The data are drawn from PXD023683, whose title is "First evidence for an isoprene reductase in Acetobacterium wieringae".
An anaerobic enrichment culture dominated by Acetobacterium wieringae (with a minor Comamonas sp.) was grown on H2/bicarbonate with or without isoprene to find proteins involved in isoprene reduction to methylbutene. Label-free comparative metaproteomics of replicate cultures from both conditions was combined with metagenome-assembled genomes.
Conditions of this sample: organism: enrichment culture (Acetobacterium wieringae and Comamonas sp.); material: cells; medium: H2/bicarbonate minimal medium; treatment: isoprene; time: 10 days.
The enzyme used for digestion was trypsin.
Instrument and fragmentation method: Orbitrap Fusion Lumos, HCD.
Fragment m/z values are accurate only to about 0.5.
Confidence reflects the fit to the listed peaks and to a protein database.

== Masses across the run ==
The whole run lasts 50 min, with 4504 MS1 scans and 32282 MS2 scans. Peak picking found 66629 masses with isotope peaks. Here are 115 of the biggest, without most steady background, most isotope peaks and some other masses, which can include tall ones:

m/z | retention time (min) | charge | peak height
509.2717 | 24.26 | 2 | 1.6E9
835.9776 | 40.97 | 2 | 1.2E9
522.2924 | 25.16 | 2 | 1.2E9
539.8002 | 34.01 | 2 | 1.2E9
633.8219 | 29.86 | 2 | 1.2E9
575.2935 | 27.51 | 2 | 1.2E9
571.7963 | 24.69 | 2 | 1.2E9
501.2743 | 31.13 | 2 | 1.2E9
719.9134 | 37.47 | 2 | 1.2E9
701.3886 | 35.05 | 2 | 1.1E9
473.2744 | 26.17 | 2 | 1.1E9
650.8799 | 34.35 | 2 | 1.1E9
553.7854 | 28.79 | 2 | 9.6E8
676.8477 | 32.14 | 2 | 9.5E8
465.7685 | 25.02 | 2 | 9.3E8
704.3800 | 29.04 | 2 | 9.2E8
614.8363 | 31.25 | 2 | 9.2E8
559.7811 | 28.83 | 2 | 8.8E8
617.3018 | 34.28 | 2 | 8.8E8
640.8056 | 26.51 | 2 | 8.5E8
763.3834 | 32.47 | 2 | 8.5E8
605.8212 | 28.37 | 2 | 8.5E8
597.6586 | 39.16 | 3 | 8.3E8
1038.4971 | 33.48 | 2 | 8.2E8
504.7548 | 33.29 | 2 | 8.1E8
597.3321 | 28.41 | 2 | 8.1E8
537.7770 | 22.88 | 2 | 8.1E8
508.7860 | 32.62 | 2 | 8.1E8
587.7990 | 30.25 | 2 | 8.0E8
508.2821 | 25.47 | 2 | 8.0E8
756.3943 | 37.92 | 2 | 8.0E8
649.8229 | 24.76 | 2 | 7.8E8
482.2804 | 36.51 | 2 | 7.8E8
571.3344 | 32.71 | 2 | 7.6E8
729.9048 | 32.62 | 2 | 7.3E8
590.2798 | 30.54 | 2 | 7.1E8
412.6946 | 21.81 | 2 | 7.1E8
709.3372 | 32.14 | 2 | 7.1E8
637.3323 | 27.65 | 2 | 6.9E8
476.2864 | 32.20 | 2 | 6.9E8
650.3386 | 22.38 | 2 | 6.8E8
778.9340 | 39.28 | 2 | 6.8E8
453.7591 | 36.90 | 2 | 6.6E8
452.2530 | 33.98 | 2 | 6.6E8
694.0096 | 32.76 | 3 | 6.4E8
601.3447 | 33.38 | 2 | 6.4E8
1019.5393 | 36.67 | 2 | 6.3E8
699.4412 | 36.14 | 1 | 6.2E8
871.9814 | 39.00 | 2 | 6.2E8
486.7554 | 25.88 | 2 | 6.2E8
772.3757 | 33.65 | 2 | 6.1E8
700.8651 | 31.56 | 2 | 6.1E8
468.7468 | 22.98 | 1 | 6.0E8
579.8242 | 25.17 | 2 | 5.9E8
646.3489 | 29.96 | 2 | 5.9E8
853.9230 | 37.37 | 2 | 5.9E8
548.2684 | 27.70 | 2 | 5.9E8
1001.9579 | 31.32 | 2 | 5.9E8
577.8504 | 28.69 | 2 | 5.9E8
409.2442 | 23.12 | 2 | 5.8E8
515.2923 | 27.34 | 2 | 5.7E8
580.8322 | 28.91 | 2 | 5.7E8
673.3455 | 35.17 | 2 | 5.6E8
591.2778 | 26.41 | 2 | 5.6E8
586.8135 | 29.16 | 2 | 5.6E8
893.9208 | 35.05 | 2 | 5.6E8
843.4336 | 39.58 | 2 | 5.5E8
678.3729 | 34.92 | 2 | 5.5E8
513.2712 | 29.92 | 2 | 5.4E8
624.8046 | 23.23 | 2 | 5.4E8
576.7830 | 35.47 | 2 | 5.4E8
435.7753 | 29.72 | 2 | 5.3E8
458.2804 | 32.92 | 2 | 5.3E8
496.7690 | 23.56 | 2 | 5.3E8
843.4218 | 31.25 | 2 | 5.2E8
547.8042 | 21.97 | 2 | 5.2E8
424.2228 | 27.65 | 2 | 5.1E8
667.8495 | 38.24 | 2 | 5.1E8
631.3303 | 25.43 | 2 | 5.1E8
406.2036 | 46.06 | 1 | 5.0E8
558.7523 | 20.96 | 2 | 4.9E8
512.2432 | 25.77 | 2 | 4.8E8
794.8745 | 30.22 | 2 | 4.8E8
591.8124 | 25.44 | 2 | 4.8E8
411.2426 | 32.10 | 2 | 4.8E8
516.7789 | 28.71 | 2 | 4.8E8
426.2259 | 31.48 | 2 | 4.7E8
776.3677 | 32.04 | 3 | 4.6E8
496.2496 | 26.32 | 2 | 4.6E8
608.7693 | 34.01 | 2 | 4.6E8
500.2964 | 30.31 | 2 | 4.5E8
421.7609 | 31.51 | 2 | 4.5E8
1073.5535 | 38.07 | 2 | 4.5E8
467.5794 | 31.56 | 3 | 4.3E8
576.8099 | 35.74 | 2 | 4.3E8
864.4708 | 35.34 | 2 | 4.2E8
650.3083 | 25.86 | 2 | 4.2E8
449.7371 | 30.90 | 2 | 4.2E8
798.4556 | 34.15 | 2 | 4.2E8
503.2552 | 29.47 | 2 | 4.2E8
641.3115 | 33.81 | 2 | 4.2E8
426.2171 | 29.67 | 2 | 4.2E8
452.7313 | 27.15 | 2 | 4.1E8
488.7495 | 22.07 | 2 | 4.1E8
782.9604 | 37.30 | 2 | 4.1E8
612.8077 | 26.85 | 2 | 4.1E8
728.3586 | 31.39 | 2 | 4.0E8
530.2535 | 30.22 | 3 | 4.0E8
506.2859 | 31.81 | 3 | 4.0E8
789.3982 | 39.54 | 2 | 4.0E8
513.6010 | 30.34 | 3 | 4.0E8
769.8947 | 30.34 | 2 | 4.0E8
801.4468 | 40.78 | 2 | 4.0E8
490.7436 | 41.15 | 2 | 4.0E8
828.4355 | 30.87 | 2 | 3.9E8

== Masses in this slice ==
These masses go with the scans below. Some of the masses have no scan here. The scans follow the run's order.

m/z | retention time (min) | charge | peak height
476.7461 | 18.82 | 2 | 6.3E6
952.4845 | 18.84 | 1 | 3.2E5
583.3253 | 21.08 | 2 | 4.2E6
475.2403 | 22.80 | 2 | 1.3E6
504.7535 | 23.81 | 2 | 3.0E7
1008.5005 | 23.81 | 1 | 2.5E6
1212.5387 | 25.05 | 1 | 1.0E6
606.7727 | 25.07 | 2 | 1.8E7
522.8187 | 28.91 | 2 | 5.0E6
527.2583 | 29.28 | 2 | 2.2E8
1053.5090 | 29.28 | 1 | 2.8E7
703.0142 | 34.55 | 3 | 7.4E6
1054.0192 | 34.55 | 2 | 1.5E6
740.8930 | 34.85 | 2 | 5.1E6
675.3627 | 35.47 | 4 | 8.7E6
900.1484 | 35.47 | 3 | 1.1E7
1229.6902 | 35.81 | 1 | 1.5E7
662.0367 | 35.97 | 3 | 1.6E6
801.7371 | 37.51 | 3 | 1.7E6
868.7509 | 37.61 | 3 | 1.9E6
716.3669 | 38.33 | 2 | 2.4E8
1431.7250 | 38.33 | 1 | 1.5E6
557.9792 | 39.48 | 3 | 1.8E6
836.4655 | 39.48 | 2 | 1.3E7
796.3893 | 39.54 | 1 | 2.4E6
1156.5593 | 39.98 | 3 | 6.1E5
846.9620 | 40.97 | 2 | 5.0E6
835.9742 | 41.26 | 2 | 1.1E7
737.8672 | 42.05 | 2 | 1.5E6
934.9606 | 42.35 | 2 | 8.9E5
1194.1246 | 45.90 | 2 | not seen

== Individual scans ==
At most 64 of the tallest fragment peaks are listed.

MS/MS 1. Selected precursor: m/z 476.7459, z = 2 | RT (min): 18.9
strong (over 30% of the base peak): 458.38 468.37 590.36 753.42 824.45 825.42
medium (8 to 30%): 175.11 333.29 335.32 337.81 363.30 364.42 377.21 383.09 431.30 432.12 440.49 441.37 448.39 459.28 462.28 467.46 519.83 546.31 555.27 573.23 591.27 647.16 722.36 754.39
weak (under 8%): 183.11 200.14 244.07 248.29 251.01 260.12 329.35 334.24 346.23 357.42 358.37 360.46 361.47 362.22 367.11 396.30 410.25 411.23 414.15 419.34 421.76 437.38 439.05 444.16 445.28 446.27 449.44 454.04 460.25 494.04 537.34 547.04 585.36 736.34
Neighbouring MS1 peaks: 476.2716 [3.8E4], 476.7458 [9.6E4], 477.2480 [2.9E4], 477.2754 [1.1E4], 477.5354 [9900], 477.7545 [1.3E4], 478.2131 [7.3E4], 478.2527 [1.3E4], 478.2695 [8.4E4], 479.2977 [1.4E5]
Rank 1: KAYQESAR (0.95)
Matched peaks: y1 at 175.11 | b2-NH3 at 183.11 | b2 at 200.14 | y3 at 333.29 | a3 at 335.32 | b3-NH3 at 346.23 | b3 at 363.30 | y6++ at 377.21 | y4 at 462.28 | y5 at 590.36 | y5 isotope at 591.27 | y6-NH3 at 736.34 | y6 at 753.42 | y6 isotope at 754.39 | y7 at 824.45 | y7 isotope at 825.42

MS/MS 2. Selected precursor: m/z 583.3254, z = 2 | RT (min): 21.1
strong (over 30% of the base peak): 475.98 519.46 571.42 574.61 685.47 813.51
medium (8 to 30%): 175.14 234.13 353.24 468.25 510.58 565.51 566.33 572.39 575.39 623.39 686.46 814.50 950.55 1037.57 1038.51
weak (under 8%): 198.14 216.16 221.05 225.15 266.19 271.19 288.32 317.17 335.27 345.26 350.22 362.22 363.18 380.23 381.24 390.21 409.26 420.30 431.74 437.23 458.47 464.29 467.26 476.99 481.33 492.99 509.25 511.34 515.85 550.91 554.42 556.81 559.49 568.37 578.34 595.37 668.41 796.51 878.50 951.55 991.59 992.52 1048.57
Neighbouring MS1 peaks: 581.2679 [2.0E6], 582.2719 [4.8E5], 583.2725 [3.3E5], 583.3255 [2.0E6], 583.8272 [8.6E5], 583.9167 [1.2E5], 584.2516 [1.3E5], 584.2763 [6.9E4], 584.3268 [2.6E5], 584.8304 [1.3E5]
Rank 1: KSHQNPSVIR (0.99)
Matched peaks: y1 at 175.14 | b2-H2O at 198.14 | b2 at 216.16 | y2-NH3 at 271.19 | y2 at 288.32 | b3-H2O at 335.27 | b3 at 353.24 | b4-NH3 at 464.29 | y8++ at 475.98 | b4 at 481.33 | y9++ at 519.46 | y5-NH3 at 554.42 | y5 at 571.42 | y5 isotope at 572.39 | p-H2O++ at 574.61 | b5-NH3 at 578.34 | b5 at 595.37 | y6-NH3 at 668.41 | y6 at 685.47 | y6 isotope at 686.46 | y7-NH3 at 796.51 | y7 at 813.51 | y7 isotope at 814.50 | b8 at 878.50 | y8 at 950.55 | y8 isotope at 951.55 | b9 at 991.59 | b9 isotope at 992.52 | y9 at 1037.57 | y9 isotope at 1038.51

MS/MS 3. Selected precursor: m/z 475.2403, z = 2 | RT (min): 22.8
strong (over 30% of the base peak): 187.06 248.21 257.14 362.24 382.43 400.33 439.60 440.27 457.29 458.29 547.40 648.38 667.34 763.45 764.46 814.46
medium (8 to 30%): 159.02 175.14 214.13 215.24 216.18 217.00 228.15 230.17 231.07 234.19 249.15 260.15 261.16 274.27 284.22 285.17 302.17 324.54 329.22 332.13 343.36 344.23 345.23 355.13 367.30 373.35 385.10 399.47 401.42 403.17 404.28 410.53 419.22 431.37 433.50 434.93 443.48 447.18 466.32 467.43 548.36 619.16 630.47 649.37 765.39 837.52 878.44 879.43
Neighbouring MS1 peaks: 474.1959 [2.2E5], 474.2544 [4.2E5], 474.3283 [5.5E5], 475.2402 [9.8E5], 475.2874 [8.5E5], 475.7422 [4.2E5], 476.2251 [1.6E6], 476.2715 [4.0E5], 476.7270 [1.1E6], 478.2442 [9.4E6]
Rank 1: ADDTFPKR (0.99)
Matched peaks: a2 at 159.02 | y1 at 175.14 | b2 at 187.06 | y4++ or a3 at 274.27 | b3 at 302.17 | y6++ at 382.43 | b4-H2O at 385.10 | y3 at 400.33 | y3 isotope at 401.42 | b4 at 403.17 | p-H2O++ at 466.32 | y4 at 547.40 | y5 at 648.38 | y5 isotope at 649.37 | y6 at 763.45 | y6 isotope at 764.46 | y7 at 878.44 | y7 isotope at 879.43

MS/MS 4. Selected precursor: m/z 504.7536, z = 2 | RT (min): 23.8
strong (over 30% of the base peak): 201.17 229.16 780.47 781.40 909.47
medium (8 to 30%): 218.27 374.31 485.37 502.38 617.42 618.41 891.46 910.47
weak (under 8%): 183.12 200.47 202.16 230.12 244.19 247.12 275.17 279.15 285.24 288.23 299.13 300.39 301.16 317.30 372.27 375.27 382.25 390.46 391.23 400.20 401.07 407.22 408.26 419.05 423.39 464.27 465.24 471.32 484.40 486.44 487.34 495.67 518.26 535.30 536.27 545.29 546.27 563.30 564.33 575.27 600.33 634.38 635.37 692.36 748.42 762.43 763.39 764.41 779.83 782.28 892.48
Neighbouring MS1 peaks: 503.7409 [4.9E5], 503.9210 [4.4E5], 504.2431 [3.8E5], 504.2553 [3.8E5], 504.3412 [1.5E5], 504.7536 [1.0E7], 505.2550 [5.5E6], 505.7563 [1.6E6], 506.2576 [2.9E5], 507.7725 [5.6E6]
Rank 1: VEYDQGVAK (0.99)
Matched peaks: a2 at 201.17 | y2 at 218.27 | b2 at 229.16 | y3 at 317.30 | y4 at 374.31 | y5-H2O at 484.40 | y5-NH3 at 485.37 | y5-NH3 isotope at 486.44 | y5 at 502.38 | y6-NH3 at 600.33 | y6 at 617.42 | y6 isotope at 618.41 | b5 at 635.37 | b6 at 692.36 | y7-H2O at 762.43 | y7 at 780.47 | y7 isotope at 781.40 | y8-H2O at 891.46 | y8 at 909.47 | y8 isotope at 910.47

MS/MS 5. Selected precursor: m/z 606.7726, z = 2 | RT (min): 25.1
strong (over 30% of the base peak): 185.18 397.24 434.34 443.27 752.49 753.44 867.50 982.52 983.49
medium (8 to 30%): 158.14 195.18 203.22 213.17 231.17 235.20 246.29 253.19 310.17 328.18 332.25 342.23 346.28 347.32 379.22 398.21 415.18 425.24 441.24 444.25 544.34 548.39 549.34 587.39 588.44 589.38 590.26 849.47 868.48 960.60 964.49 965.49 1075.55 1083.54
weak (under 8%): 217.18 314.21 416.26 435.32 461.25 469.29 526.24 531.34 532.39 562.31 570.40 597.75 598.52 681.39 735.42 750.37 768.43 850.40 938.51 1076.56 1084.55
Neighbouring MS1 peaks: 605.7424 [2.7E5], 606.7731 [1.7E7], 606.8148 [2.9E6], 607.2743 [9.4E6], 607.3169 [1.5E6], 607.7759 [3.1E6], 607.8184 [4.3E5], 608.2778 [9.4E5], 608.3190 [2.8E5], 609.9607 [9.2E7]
Rank 1: ETDDFGNSTVK (0.99)
Matched peaks: a2 at 203.22 | b2-H2O at 213.17 | b2 at 231.17 | y2 at 246.29 | b3-H2O at 328.18 | b3 at 346.28 | y3 at 347.32 | y4 at 434.34 | y4 isotope at 435.32 | b4-H2O at 443.27 | b4-H2O isotope at 444.25 | b4 at 461.25 | y5-NH3 at 531.34 | y5 at 548.39 | y5 isotope at 549.34 | y6-H2O at 587.39 | p-H2O++ at 597.75 | y7-NH3 at 735.42 | y7 at 752.49 | y7 isotope at 753.44 | y8-H2O at 849.47 | y8 at 867.50 | y8 isotope at 868.48 | y9-H2O at 964.49 | y9 at 982.52 | y9 isotope at 983.49 | y10 at 1083.54 | y10 isotope at 1084.55

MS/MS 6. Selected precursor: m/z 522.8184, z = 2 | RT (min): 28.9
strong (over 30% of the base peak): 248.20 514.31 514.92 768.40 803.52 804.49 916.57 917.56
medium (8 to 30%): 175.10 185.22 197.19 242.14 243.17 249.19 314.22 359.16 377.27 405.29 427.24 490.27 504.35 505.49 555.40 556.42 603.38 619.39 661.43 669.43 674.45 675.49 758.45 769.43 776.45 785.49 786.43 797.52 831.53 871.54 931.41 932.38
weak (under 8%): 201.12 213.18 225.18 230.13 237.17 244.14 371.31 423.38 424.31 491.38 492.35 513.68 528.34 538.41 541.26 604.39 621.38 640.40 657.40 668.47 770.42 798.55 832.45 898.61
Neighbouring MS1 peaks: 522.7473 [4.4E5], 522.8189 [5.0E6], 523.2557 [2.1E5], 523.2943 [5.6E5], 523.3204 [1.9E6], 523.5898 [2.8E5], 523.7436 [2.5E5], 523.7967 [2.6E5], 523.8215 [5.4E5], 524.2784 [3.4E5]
Rank 1: KIEALLETK (0.99)
Matched peaks: b2-NH3 at 225.18 | y2-H2O at 230.13 | b2 at 242.14 | y2 at 248.20 | b3 at 371.31 | y3 at 377.27 | b4-H2O at 424.31 | y4 at 490.27 | y4 isotope at 491.38 | p-H2O++ at 514.31 | b5-NH3 at 538.41 | b5 at 555.40 | y5 at 603.38 | y5 isotope at 604.39 | y6-NH3 at 657.40 | b6 at 668.47 | y6 at 674.45 | y6 isotope at 675.49 | y7-H2O at 785.49 | b7 at 797.52 | b7 isotope at 798.55 | y7 at 803.52 | y7 isotope at 804.49 | y8 at 916.57 | y8 isotope at 917.56

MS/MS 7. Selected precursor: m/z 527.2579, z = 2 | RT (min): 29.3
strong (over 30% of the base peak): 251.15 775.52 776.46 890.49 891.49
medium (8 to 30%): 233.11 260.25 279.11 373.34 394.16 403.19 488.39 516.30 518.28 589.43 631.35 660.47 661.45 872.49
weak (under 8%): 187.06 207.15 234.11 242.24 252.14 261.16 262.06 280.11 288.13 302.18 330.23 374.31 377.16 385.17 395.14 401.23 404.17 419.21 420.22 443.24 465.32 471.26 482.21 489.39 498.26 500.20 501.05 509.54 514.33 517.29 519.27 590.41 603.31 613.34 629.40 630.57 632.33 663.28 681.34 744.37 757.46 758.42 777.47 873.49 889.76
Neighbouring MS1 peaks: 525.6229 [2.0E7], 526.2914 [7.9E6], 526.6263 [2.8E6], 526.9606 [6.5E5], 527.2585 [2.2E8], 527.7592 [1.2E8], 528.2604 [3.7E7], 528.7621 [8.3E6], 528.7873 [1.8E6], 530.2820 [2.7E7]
Rank 1: YDDATDIIK (0.99)
Matched peaks: y2-H2O at 242.24 | a2 at 251.15 | y2 at 260.25 | b2 at 279.11 | y3 at 373.34 | y3 isotope at 374.31 | b3 at 394.16 | b3 isotope at 395.14 | y4-NH3 at 471.26 | y4 at 488.39 | y4 isotope at 489.39 | p-H2O++ at 518.28 | y5 at 589.43 | y5 isotope at 590.41 | y6 at 660.47 | y6 isotope at 661.45 | b6-H2O at 663.28 | b6 at 681.34 | y7-H2O at 757.46 | y7-NH3 at 758.42 | y7 at 775.52 | y7 isotope at 776.46 | y8-H2O at 872.49 | y8 at 890.49 | y8 isotope at 891.49

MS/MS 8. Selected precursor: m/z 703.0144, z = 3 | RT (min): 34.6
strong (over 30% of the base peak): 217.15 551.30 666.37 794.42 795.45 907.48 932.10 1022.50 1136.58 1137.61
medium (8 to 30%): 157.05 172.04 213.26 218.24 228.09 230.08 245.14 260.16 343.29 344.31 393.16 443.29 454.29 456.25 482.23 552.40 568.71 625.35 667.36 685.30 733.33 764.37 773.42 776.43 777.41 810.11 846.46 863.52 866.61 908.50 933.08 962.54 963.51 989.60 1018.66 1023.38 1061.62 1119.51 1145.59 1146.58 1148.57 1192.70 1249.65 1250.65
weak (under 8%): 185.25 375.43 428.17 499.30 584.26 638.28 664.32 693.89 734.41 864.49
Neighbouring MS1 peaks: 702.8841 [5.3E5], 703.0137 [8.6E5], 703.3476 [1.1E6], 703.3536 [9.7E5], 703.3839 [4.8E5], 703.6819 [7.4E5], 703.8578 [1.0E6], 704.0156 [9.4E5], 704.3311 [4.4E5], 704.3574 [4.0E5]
Rank 1: MLMIDTEKGEIINDEDLK (0.90)
Matched peaks: a2 at 217.15 | b2 at 245.14 | y2 at 260.16 | y3 at 375.43 | y6 at 733.33 | y6 isotope at 734.41 | y14++ at 810.11 | y7 at 846.46 | y15++ at 866.61 | y16++ at 932.10 | b8 at 962.54 | b8 isotope at 963.51 | y10 at 1145.59 | y10 isotope at 1146.58 | b10 at 1148.57

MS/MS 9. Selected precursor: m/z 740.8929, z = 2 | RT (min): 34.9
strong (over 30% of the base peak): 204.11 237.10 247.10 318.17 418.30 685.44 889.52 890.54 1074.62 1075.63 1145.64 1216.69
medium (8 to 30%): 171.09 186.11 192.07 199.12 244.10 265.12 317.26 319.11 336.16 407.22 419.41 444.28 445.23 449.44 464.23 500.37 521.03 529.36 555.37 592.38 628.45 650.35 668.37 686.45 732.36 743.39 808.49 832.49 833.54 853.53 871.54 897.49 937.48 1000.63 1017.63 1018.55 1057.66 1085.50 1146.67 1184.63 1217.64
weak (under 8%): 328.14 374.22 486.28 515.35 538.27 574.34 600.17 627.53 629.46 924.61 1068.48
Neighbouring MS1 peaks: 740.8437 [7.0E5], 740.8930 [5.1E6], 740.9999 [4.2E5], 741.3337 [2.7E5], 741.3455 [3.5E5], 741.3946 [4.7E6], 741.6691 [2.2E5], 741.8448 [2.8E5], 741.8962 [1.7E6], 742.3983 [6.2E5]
Rank 1: YTAAGQGFGPLTIGK (0.99)
Matched peaks: y2-H2O at 186.11 | y2 at 204.11 | a2 at 237.10 | b2-H2O at 247.10 | b2 at 265.12 | y3 at 317.26 | b3-H2O at 318.17 | b3 at 336.16 | b4 at 407.22 | y4 at 418.30 | y4 isotope at 419.41 | y9++ at 445.23 | b5 at 464.23 | y11++ at 538.27 | b6-H2O at 574.34 | b6 at 592.38 | y6 at 628.45 | y6 isotope at 629.46 | y7-NH3 at 668.37 | y7 at 685.44 | y7 isotope at 686.45 | y8 at 832.49 | y8 isotope at 833.54 | b9 at 853.53 | y9-H2O at 871.54 | y9 at 889.52 | y9 isotope at 890.54 | y10 at 1017.63 | y10 isotope at 1018.55 | y11 at 1074.62 | y11 isotope at 1075.63 | y12 at 1145.64 | y12 isotope at 1146.67 | y13 at 1216.69 | y13 isotope at 1217.64

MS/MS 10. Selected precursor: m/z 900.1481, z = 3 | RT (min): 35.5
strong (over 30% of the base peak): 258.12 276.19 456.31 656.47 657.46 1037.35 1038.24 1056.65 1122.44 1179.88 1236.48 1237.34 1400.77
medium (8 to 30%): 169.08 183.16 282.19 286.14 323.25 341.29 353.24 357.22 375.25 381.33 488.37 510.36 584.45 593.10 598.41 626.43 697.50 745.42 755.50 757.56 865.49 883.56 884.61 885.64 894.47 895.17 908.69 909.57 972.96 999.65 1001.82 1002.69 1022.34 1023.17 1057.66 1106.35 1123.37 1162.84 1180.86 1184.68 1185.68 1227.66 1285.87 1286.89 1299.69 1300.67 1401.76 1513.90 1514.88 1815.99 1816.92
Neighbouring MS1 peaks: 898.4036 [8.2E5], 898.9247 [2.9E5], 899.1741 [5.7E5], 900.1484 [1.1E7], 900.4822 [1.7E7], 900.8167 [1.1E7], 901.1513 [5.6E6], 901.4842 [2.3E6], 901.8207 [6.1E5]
Rank 1: KVIDGIAWSNTLTDKGDEVPALVEK (0.99)
Matched peaks: y2 at 276.19 | b3-H2O at 323.25 | b3 at 341.29 | y3-H2O at 357.22 | y3 at 375.25 | b4 at 456.31 | y4 at 488.37 | y11++ at 593.10 | a6 at 598.41 | b6 at 626.43 | y6 at 656.47 | y6 isotope at 657.46 | b7 at 697.50 | y7 at 755.50 | y14++ at 757.56 | b8 at 883.56 | y8 at 884.61 | y8 isotope at 885.64 | p-H2O+++ at 894.47 | y17++ at 908.69 | b18++ at 972.96 | y9 at 999.65 | y18++ at 1001.82 | b19++ at 1022.34 | y19++ at 1037.35 | y10 at 1056.65 | y10 isotope at 1057.66 | b21++ at 1106.35 | y21++ at 1122.44 | b22++ at 1162.84 | y22++ at 1179.88 | y11 at 1184.68 | b11 at 1185.68 | y23++ at 1236.48 | y24++ at 1285.87 | y12 at 1299.69 | y12 isotope at 1300.67 | y13 at 1400.77 | y13 isotope at 1401.76 | y14 at 1513.90 | b14 at 1514.88 | y17 at 1815.99

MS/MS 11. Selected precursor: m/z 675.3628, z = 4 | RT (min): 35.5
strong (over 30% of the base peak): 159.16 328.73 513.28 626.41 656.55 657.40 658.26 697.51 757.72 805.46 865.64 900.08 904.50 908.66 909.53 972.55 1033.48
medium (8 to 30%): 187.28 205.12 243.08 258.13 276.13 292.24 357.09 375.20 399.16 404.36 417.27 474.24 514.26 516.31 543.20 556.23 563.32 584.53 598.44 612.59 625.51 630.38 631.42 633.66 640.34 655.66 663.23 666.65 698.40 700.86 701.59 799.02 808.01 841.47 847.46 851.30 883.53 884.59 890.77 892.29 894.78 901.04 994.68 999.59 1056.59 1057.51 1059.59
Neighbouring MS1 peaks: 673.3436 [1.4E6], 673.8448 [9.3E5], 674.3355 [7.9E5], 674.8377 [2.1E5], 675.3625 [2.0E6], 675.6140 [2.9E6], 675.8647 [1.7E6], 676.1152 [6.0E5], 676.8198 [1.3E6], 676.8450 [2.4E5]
The same neutral mass as scan 10, in a different charge state and at about the same time. The peaks in common include that scan's b8, b18++, y2, y3, y6, y9, y10 and y17++.
Rank 1: KVIDGIAWSNTLTDKGDEVPALVEK (0.99)
Matched peaks: Imm-W at 159.16 | y2-H2O at 258.13 | y2 at 276.13 | y6++ at 328.73 | y3 at 375.20 | b5 at 513.28 | a6 at 598.44 | b6 at 626.41 | y6 at 656.55 | y6 isotope at 657.40 | b7 at 697.51 | b7 isotope at 698.40 | y13++ or b13++ at 700.86 | y14++ or b14++ at 757.72 | y15++ at 808.01 | b16-H2O++ at 841.47 | b8 at 883.53 | y17++ at 908.66 | b18++ at 972.55 | y9 at 999.59 | y10 at 1056.59 | y10 isotope at 1057.51

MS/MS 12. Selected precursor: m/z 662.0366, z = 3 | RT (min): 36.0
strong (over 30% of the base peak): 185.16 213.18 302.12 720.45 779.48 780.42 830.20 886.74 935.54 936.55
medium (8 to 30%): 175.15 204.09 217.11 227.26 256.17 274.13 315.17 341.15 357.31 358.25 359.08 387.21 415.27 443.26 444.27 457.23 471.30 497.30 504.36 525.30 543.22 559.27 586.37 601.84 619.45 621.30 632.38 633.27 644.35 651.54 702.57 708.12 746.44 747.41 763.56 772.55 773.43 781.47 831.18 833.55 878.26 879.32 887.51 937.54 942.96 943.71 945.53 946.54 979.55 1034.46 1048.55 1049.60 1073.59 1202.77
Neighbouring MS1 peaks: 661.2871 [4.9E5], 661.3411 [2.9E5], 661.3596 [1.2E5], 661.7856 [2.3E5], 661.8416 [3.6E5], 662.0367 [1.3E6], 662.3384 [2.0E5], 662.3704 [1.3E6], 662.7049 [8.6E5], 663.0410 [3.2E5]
Rank 1: VLIDELVEKGDLTVQQGK (0.99)
Matched peaks: a2 at 185.16 | y2 at 204.09 | b2 at 213.18 | y3-NH3 at 315.17 | y7++ at 387.21 | y4-NH3 at 443.26 | y5 at 559.27 | y11++ at 601.84 | y12++ at 651.54 | y13++ at 708.12 | y14++ at 772.55 | y15++ at 830.20 | y16++ at 886.74 | y17++ at 942.96 | y9 at 945.53 | y9 isotope at 946.54 | y10 at 1073.59 | y11 at 1202.77

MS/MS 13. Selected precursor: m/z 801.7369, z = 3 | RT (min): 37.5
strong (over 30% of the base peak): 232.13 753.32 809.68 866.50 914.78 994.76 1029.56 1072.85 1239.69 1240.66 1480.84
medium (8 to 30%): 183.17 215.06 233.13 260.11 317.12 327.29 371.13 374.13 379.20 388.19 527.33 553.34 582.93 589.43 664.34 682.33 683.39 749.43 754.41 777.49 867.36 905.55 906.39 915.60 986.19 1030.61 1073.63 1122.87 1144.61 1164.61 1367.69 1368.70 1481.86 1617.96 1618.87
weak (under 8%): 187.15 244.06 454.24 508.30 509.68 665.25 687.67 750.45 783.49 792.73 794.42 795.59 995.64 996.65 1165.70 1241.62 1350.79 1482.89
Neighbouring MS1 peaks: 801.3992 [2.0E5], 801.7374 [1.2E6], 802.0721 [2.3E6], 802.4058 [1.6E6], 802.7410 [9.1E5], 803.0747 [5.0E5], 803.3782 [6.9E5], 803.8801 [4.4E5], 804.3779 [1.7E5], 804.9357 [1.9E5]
Rank 1: C(cam)VGVC(cam)PIHLQPLYIAEYSQR (0.99)
Matched peaks: a2 at 232.13 | b2 at 260.11 | b3 at 317.12 | a4 at 388.19 | y4 at 553.34 | b10++ at 582.93 | y5-H2O at 664.34 | y5 at 682.33 | y5 isotope at 683.39 | y6 at 753.32 | y6 isotope at 754.41 | y13++ at 809.68 | y7 at 866.50 | y7 isotope at 867.36 | y15-H2O++ or b8-H2O at 905.55 | y15++ at 914.78 | y16++ at 994.76 | y8 at 1029.56 | y8 isotope at 1030.61 | y18++ at 1072.85 | b10 at 1164.61 | b10 isotope at 1165.70 | y10 at 1239.69 | y10 isotope at 1240.66 | y11-NH3 at 1350.79 | y11 at 1367.69 | y11 isotope at 1368.70 | y12 at 1480.84 | y12 isotope at 1481.86 | y13 at 1617.96 | y13 isotope at 1618.87

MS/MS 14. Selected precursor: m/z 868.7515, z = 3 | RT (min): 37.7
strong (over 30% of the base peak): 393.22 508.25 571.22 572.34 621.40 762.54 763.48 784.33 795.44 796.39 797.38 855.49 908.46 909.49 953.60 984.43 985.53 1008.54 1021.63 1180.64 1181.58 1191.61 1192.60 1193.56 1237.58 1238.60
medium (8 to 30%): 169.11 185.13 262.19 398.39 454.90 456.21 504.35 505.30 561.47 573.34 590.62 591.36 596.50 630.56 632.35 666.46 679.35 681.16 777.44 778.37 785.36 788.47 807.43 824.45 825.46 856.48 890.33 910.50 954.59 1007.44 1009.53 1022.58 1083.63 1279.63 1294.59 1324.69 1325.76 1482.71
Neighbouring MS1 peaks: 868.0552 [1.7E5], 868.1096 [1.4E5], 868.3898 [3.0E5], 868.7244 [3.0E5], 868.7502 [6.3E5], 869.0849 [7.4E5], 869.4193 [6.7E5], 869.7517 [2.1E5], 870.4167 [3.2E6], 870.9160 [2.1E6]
Rank 1: TKADESYLITGTSGPVEAYLDMDK (0.99)
Matched peaks: y2 at 262.19 | y3 at 393.22 | b7++ at 398.39 | b8++ at 454.90 | y4 at 508.25 | y5 at 621.40 | b6 at 632.35 | b7-H2O at 777.44 | b7-NH3 at 778.37 | y6 at 784.33 | y6 isotope at 785.36 | b7 at 795.44 | b7 isotope at 796.39 | y7 at 855.49 | y7 isotope at 856.48 | b8 at 908.46 | b8 isotope at 909.49 | y8 at 984.43 | y8 isotope at 985.53 | b9 at 1021.63 | b9 isotope at 1022.58 | y9 at 1083.63 | y10 at 1180.64 | y10 isotope at 1181.58 | y11 at 1237.58 | y11 isotope at 1238.60 | y12 at 1324.69 | y12 isotope at 1325.76 | y14 at 1482.71

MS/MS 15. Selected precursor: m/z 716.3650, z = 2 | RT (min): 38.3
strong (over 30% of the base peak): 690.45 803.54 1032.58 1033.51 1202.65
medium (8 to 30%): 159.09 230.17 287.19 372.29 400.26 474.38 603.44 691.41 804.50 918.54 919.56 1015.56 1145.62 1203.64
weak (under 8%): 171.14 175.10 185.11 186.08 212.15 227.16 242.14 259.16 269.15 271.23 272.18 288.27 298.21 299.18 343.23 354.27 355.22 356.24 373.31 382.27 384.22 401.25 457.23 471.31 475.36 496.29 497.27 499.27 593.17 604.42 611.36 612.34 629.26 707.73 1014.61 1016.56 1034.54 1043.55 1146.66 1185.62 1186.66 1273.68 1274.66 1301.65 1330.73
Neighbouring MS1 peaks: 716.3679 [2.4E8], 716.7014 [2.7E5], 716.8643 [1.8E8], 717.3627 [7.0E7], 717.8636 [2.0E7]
Rank 1: TGAGINDLSEWIR (0.99)
Matched peaks: y1 at 175.10 | b3-H2O at 212.15 | b3 at 230.17 | a4 at 259.16 | b4-H2O at 269.15 | y2-NH3 at 271.23 | b4 at 287.19 | y2 at 288.27 | a5 at 372.29 | b5-H2O at 382.27 | b5 at 400.26 | b5 isotope at 401.25 | y3 at 474.38 | y3 isotope at 475.36 | b6-H2O at 496.29 | b6-NH3 at 497.27 | y4 at 603.44 | y4 isotope at 604.42 | b7-H2O at 611.36 | b7-NH3 at 612.34 | b7 at 629.26 | y5 at 690.45 | y5 isotope at 691.41 | y6 at 803.54 | y6 isotope at 804.50 | y7 at 918.54 | y7 isotope at 919.56 | y8-H2O at 1014.61 | y8-NH3 at 1015.56 | y8-NH3 isotope at 1016.56 | y8 at 1032.58 | y8 isotope at 1033.51 | y9 at 1145.62 | y9 isotope at 1146.66 | y10-NH3 at 1185.62 | y10-NH3 isotope at 1186.66 | y10 at 1202.65 | y10 isotope at 1203.64 | y11 at 1273.68 | y11 isotope at 1274.66 | y12 at 1330.73

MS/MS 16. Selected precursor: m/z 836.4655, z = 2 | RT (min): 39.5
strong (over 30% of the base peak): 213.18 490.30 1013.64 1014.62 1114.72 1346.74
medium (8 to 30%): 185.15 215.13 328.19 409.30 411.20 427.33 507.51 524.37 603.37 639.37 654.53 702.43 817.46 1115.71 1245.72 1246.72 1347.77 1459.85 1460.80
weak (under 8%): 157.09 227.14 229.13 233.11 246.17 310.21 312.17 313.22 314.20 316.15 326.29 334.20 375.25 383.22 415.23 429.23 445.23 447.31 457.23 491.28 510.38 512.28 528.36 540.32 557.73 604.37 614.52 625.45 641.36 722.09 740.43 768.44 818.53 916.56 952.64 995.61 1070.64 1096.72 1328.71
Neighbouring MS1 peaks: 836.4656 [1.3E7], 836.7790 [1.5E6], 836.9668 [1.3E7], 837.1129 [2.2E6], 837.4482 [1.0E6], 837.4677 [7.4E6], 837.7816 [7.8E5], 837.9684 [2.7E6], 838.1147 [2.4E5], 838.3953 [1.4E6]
Rank 1: VLLTMTPVDVIN(deam)EVK (0.99)
Matched peaks: a2 at 185.15 | b2 at 213.18 | y2-NH3 at 229.13 | y2 at 246.17 | b3 at 326.29 | y3 at 375.25 | b4-H2O at 409.30 | b4 at 427.33 | y4 at 490.30 | y4 isotope at 491.28 | y9++ at 507.51 | b5-H2O at 540.32 | y5 at 603.37 | y5 isotope at 604.37 | b6-H2O at 641.36 | y6 at 702.43 | y7 at 817.46 | y7 isotope at 818.53 | y8 at 916.56 | b9-H2O at 952.64 | y9-H2O at 995.61 | y9 at 1013.64 | y9 isotope at 1014.62 | y10-H2O at 1096.72 | y10 at 1114.72 | y10 isotope at 1115.71 | y11 at 1245.72 | y11 isotope at 1246.72 | y12-H2O at 1328.71 | y12 at 1346.74 | y12 isotope at 1347.77 | y13 at 1459.85 | y13 isotope at 1460.80

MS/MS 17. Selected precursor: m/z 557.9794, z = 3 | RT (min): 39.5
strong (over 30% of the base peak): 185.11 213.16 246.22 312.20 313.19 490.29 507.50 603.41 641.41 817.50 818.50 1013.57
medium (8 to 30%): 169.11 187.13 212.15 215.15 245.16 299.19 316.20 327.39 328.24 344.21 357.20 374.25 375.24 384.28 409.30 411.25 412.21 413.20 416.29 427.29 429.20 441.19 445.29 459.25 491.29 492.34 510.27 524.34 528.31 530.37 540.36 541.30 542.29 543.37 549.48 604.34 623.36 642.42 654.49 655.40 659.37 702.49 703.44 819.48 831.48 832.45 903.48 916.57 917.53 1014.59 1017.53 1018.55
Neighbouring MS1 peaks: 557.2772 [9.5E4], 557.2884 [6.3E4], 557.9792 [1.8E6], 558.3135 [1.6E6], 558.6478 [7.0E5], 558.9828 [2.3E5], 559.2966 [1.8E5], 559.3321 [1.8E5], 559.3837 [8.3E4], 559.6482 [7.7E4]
Same neutral mass as scan 16, at another charge and at about the same time. Recurring here: that scan's y3, y4, y5, y6, y7, y8, y9 and y9++.
Rank 1: VLLTMTPVDVIN(deam)EVK (0.99)
Matched peaks: a2 at 185.11 | b2 at 213.16 | y2 at 246.22 | y3 at 375.24 | y7++ or b4-H2O at 409.30 | b4 at 427.29 | y8++ at 459.25 | y4 at 490.29 | y4 isotope at 491.29 | y9++ at 507.50 | a5 at 530.37 | b5-H2O at 540.36 | y5 at 603.41 | y5 isotope at 604.34 | y11++ at 623.36 | b6-H2O at 641.41 | b6-H2O isotope at 642.42 | b6 at 659.37 | y6 at 702.49 | y7 at 817.50 | y7 isotope at 818.50 | y8 at 916.57 | y8 isotope at 917.53 | y9 at 1013.57 | y9 isotope at 1014.59

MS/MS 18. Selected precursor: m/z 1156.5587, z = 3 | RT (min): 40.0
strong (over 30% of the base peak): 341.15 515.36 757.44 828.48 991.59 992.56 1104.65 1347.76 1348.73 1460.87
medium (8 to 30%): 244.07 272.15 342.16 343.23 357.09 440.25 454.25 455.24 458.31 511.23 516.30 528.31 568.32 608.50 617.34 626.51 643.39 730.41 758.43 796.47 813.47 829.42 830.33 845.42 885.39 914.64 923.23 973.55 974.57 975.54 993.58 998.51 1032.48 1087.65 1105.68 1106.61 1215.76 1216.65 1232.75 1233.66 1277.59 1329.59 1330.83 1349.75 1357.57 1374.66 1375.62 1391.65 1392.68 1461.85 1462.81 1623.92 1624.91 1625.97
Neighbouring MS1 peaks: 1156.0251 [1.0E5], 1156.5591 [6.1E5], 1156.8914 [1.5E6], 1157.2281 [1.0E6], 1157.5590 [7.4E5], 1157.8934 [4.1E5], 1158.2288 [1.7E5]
Rank 1: SALANAENNFNMNPENLYIDQIYANQGPTLK (0.99)
Matched peaks: b3 at 272.15 | b5-NH3 or y4-H2O at 440.25 | y4 at 458.31 | b6-NH3 at 511.23 | y5 at 515.36 | y5 isotope at 516.30 | b6 at 528.31 | y6 at 643.39 | y7 at 757.44 | y7 isotope at 758.43 | y8 at 828.48 | y8 isotope at 829.42 | b9 at 885.39 | b17++ at 923.23 | y9-H2O at 973.55 | y9-NH3 at 974.57 | y9 at 991.59 | y9 isotope at 992.56 | b10 at 1032.48 | y10 at 1104.65 | y10 isotope at 1105.68 | y11-NH3 at 1215.76 | y11-NH3 isotope at 1216.65 | y11 at 1232.75 | y11 isotope at 1233.66 | b12 at 1277.59 | y12 at 1347.76 | y12 isotope at 1348.73 | b13-NH3 at 1374.66 | b13-NH3 isotope at 1375.62 | b13 at 1391.65 | b13 isotope at 1392.68 | y13 at 1460.87 | y13 isotope at 1461.85 | y14 at 1623.92 | y14 isotope at 1624.91

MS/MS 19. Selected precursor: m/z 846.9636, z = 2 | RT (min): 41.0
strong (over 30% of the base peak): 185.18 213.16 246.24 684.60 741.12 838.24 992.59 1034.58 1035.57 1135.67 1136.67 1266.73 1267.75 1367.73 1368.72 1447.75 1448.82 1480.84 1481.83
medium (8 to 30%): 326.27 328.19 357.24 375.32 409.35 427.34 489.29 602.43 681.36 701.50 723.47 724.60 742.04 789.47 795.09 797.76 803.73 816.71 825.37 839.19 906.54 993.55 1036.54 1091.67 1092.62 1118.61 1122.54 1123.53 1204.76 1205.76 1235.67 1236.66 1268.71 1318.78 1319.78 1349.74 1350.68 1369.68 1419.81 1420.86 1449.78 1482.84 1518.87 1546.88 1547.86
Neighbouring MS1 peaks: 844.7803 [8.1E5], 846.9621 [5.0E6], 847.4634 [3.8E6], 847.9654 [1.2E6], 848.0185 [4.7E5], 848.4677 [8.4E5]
Against scan 16, the neutral mass is about 21.00 Da heavier. The peaks in common include that scan's b2, b3, b4, y2 and y3. Shifted by that mass: that scan's y9 to 1034.58, y10 to 1135.67, y11 to 1266.73, y12 to 1367.73, y13 to 1480.84.
Rank 1: VLLTMTPVDVINEVK with a sodium ion in place of a proton (+21.982 Da); the site is not settled (0.90)
Matched peaks: a2 at 185.18 | b2 at 213.16 | y2 at 246.24 | b3 at 326.27 | y3-H2O at 357.24 | y3 at 375.32 | b4-H2O at 409.35 | b4 at 427.34 | y4 at 489.29 | y5 at 602.43 | y12++ at 684.60 | y6 at 701.50 | y13++ at 741.12 | y14++ at 797.76 | p-H2O++ at 838.24 | b9 at 992.59 | b9 isotope at 993.55 | y9 at 1034.58 | y9 isotope at 1035.57 | b10 at 1091.67 | b10 isotope at 1092.62 | y10-NH3 at 1118.61 | y10 at 1135.67 | y10 isotope at 1136.67 | b11 at 1204.76 | b11 isotope at 1205.76 | y11 at 1266.73 | y11 isotope at 1267.75 | b12 at 1318.78 | b12 isotope at 1319.78 | y12-H2O at 1349.74 | y12-NH3 at 1350.68 | y12 at 1367.73 | y12 isotope at 1368.72 | a13 at 1419.81 | b13 at 1447.75 | b13 isotope at 1448.82 | y13 at 1480.84 | y13 isotope at 1481.83 | a14 at 1518.87 | b14 at 1546.88 | b14 isotope at 1547.86

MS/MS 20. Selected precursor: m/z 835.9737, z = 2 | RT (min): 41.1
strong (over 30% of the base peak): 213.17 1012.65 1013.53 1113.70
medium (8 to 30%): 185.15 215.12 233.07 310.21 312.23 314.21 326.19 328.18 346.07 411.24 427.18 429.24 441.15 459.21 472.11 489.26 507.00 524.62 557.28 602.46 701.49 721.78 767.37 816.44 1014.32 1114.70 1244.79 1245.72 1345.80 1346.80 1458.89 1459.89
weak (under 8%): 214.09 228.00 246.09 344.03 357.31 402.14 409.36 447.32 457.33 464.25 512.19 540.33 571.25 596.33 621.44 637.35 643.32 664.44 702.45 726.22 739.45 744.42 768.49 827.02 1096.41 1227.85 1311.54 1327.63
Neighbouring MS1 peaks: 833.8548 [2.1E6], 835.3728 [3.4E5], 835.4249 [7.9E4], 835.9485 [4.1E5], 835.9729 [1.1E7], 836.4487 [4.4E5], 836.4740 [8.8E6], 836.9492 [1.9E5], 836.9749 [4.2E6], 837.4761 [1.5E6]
Against scan 19, this peptide measures about 21.98 Da lighter. Recurring here: scan 19's b2, b3, y4, y5 and y6. Shifted by that mass: scan 19's y9 to 1012.65, y10 to 1113.70, y11 to 1244.79, y12 to 1345.80, y13 to 1458.89.
Rank 1: VLLTMTPVDVINEVK (0.99)
Matched peaks: a2 at 185.15 | b2 at 213.17 | b3 at 326.19 | y3-H2O at 357.31 | b4-H2O at 409.36 | y4 at 489.26 | y9++ at 507.00 | b5-H2O at 540.33 | y5 at 602.46 | y12-H2O++ at 664.44 | y6 at 701.49 | y6 isotope at 702.45 | b7-NH3 at 739.45 | y7 at 816.44 | p-H2O++ at 827.02 | y9 at 1012.65 | y9 isotope at 1013.53 | y10 at 1113.70 | y10 isotope at 1114.70 | y11 at 1244.79 | y11 isotope at 1245.72 | y12-H2O at 1327.63 | y12 at 1345.80 | y12 isotope at 1346.80 | y13 at 1458.89 | y13 isotope at 1459.89

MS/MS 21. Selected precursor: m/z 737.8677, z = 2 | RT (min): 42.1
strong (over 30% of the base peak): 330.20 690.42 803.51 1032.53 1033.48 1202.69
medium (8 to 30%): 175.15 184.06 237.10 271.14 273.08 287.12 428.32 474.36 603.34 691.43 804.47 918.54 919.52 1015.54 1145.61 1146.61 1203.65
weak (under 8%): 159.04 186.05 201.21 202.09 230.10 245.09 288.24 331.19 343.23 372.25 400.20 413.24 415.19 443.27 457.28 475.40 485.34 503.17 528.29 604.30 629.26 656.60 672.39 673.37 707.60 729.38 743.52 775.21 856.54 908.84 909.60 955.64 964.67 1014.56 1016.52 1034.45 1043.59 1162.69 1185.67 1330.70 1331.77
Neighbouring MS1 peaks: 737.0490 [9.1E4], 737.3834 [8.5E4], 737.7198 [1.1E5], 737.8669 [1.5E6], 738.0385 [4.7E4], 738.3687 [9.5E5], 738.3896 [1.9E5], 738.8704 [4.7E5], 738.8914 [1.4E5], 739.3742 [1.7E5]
Relative to scan 15, the neutral mass is about 43.01 Da heavier. Recurring here: scan 15's y4, y5, y6, y7, y8, y9, y10 and y12. Moved by the same mass: that scan's b3 to 273.08, b4 to 330.20, b5 to 443.27.
Rank 1: (carb)-TGAGINDLSEWIR (0.90)
Matched peaks: Imm-W at 159.04 | y1 at 175.15 | b2-H2O at 184.06 | b2 at 202.09 | a3 at 245.09 | y2-NH3 at 271.14 | b3 at 273.08 | y2 at 288.24 | b4 at 330.20 | a5 at 415.19 | b5 at 443.27 | y3-NH3 at 457.28 | y3 at 474.36 | y3 isotope at 475.40 | y4 at 603.34 | y4 isotope at 604.30 | y5 at 690.42 | y5 isotope at 691.43 | y6 at 803.51 | y6 isotope at 804.47 | y7 at 918.54 | y7 isotope at 919.52 | y8-H2O at 1014.56 | y8-NH3 at 1015.54 | y8-NH3 isotope at 1016.52 | y8 at 1032.53 | y8 isotope at 1033.48 | y9 at 1145.61 | y9 isotope at 1146.61 | y10-NH3 at 1185.67 | y10 at 1202.69 | y10 isotope at 1203.65 | y12 at 1330.70 | y12 isotope at 1331.77

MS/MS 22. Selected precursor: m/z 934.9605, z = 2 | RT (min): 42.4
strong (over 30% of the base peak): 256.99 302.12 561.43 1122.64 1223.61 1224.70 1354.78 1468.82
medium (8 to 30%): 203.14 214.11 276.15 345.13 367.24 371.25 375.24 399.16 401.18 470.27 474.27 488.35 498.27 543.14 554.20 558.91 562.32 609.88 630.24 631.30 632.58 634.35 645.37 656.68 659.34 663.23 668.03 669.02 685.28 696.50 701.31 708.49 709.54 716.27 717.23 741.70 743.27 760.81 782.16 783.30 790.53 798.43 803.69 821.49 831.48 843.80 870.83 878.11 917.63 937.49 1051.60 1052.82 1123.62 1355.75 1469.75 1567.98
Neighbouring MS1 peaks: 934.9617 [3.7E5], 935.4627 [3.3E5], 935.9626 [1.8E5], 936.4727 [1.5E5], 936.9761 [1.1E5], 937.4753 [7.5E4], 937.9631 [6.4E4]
Rank 1: GLMVNMTADDLFSVVEK (0.99)
Matched peaks: y2 at 276.15 | b3 at 302.12 | y3 at 375.24 | b4 at 401.18 | y4 at 474.27 | b5-NH3 at 498.27 | y5 at 561.43 | y6 at 708.49 | y6 isotope at 709.54 | y7 at 821.49 | y9 at 1051.60 | y10 at 1122.64 | y10 isotope at 1123.62 | y11 at 1223.61 | y11 isotope at 1224.70 | y12 at 1354.78 | y12 isotope at 1355.75 | y13 at 1468.82 | y13 isotope at 1469.75 | y14 at 1567.98

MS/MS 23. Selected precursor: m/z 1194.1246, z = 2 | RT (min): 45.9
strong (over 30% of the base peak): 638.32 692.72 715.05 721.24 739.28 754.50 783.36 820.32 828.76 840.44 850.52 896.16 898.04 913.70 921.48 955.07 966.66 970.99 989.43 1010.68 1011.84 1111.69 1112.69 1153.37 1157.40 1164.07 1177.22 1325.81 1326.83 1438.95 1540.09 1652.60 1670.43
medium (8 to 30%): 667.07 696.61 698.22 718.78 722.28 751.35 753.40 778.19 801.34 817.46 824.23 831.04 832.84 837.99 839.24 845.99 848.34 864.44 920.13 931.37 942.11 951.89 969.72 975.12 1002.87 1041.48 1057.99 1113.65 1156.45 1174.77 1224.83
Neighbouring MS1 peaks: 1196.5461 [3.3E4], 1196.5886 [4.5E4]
Rank 1: ENEQSMETITITPAQLVELLK (0.90)
Matched peaks: a7 at 820.32 | b7 at 848.34 | y8 at 913.70 | b8-H2O at 931.37 | y9 at 1010.68 | y9 isotope at 1011.84 | y10 at 1111.69 | y10 isotope at 1112.69 | y11 at 1224.83 | y12 at 1325.81 | y12 isotope at 1326.83 | y13 at 1438.95 | y14 at 1540.09

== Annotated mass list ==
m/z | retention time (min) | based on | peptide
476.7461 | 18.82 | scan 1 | KAYQESAR
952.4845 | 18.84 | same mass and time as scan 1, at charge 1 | KAYQESAR
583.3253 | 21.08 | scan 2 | KSHQNPSVIR
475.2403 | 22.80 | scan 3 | ADDTFPKR
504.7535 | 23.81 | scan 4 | VEYDQGVAK
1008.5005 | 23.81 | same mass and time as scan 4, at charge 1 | VEYDQGVAK
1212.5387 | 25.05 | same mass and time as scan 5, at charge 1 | ETDDFGNSTVK
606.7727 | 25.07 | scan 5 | ETDDFGNSTVK
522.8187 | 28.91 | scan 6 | KIEALLETK
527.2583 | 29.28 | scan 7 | YDDATDIIK
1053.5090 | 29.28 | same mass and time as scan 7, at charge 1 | YDDATDIIK
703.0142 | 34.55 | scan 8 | MLMIDTEKGEIINDEDLK
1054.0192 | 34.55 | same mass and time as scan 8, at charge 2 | MLMIDTEKGEIINDEDLK
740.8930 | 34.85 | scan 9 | YTAAGQGFGPLTIGK
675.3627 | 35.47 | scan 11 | KVIDGIAWSNTLTDKGDEVPALVEK
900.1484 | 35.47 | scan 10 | KVIDGIAWSNTLTDKGDEVPALVEK
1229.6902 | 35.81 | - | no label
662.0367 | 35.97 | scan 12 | VLIDELVEKGDLTVQQGK
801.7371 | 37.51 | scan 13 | C(cam)VGVC(cam)PIHLQPLYIAEYSQR
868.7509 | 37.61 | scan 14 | TKADESYLITGTSGPVEAYLDMDK
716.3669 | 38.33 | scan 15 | TGAGINDLSEWIR
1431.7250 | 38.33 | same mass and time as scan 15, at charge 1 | TGAGINDLSEWIR
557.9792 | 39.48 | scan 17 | VLLTMTPVDVIN(deam)EVK
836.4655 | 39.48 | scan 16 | VLLTMTPVDVIN(deam)EVK
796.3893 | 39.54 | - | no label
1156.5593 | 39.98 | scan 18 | SALANAENNFNMNPENLYIDQIYANQGPTLK
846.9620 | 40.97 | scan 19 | VLLTMTPVDVINEVK and a sodium ion in place of a proton (+21.982 Da), position not fixed by the fragments
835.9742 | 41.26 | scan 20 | VLLTMTPVDVINEVK
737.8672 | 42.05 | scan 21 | (carb)-TGAGINDLSEWIR
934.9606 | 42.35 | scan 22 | GLMVNMTADDLFSVVEK
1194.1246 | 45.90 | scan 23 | ENEQSMETITITPAQLVELLK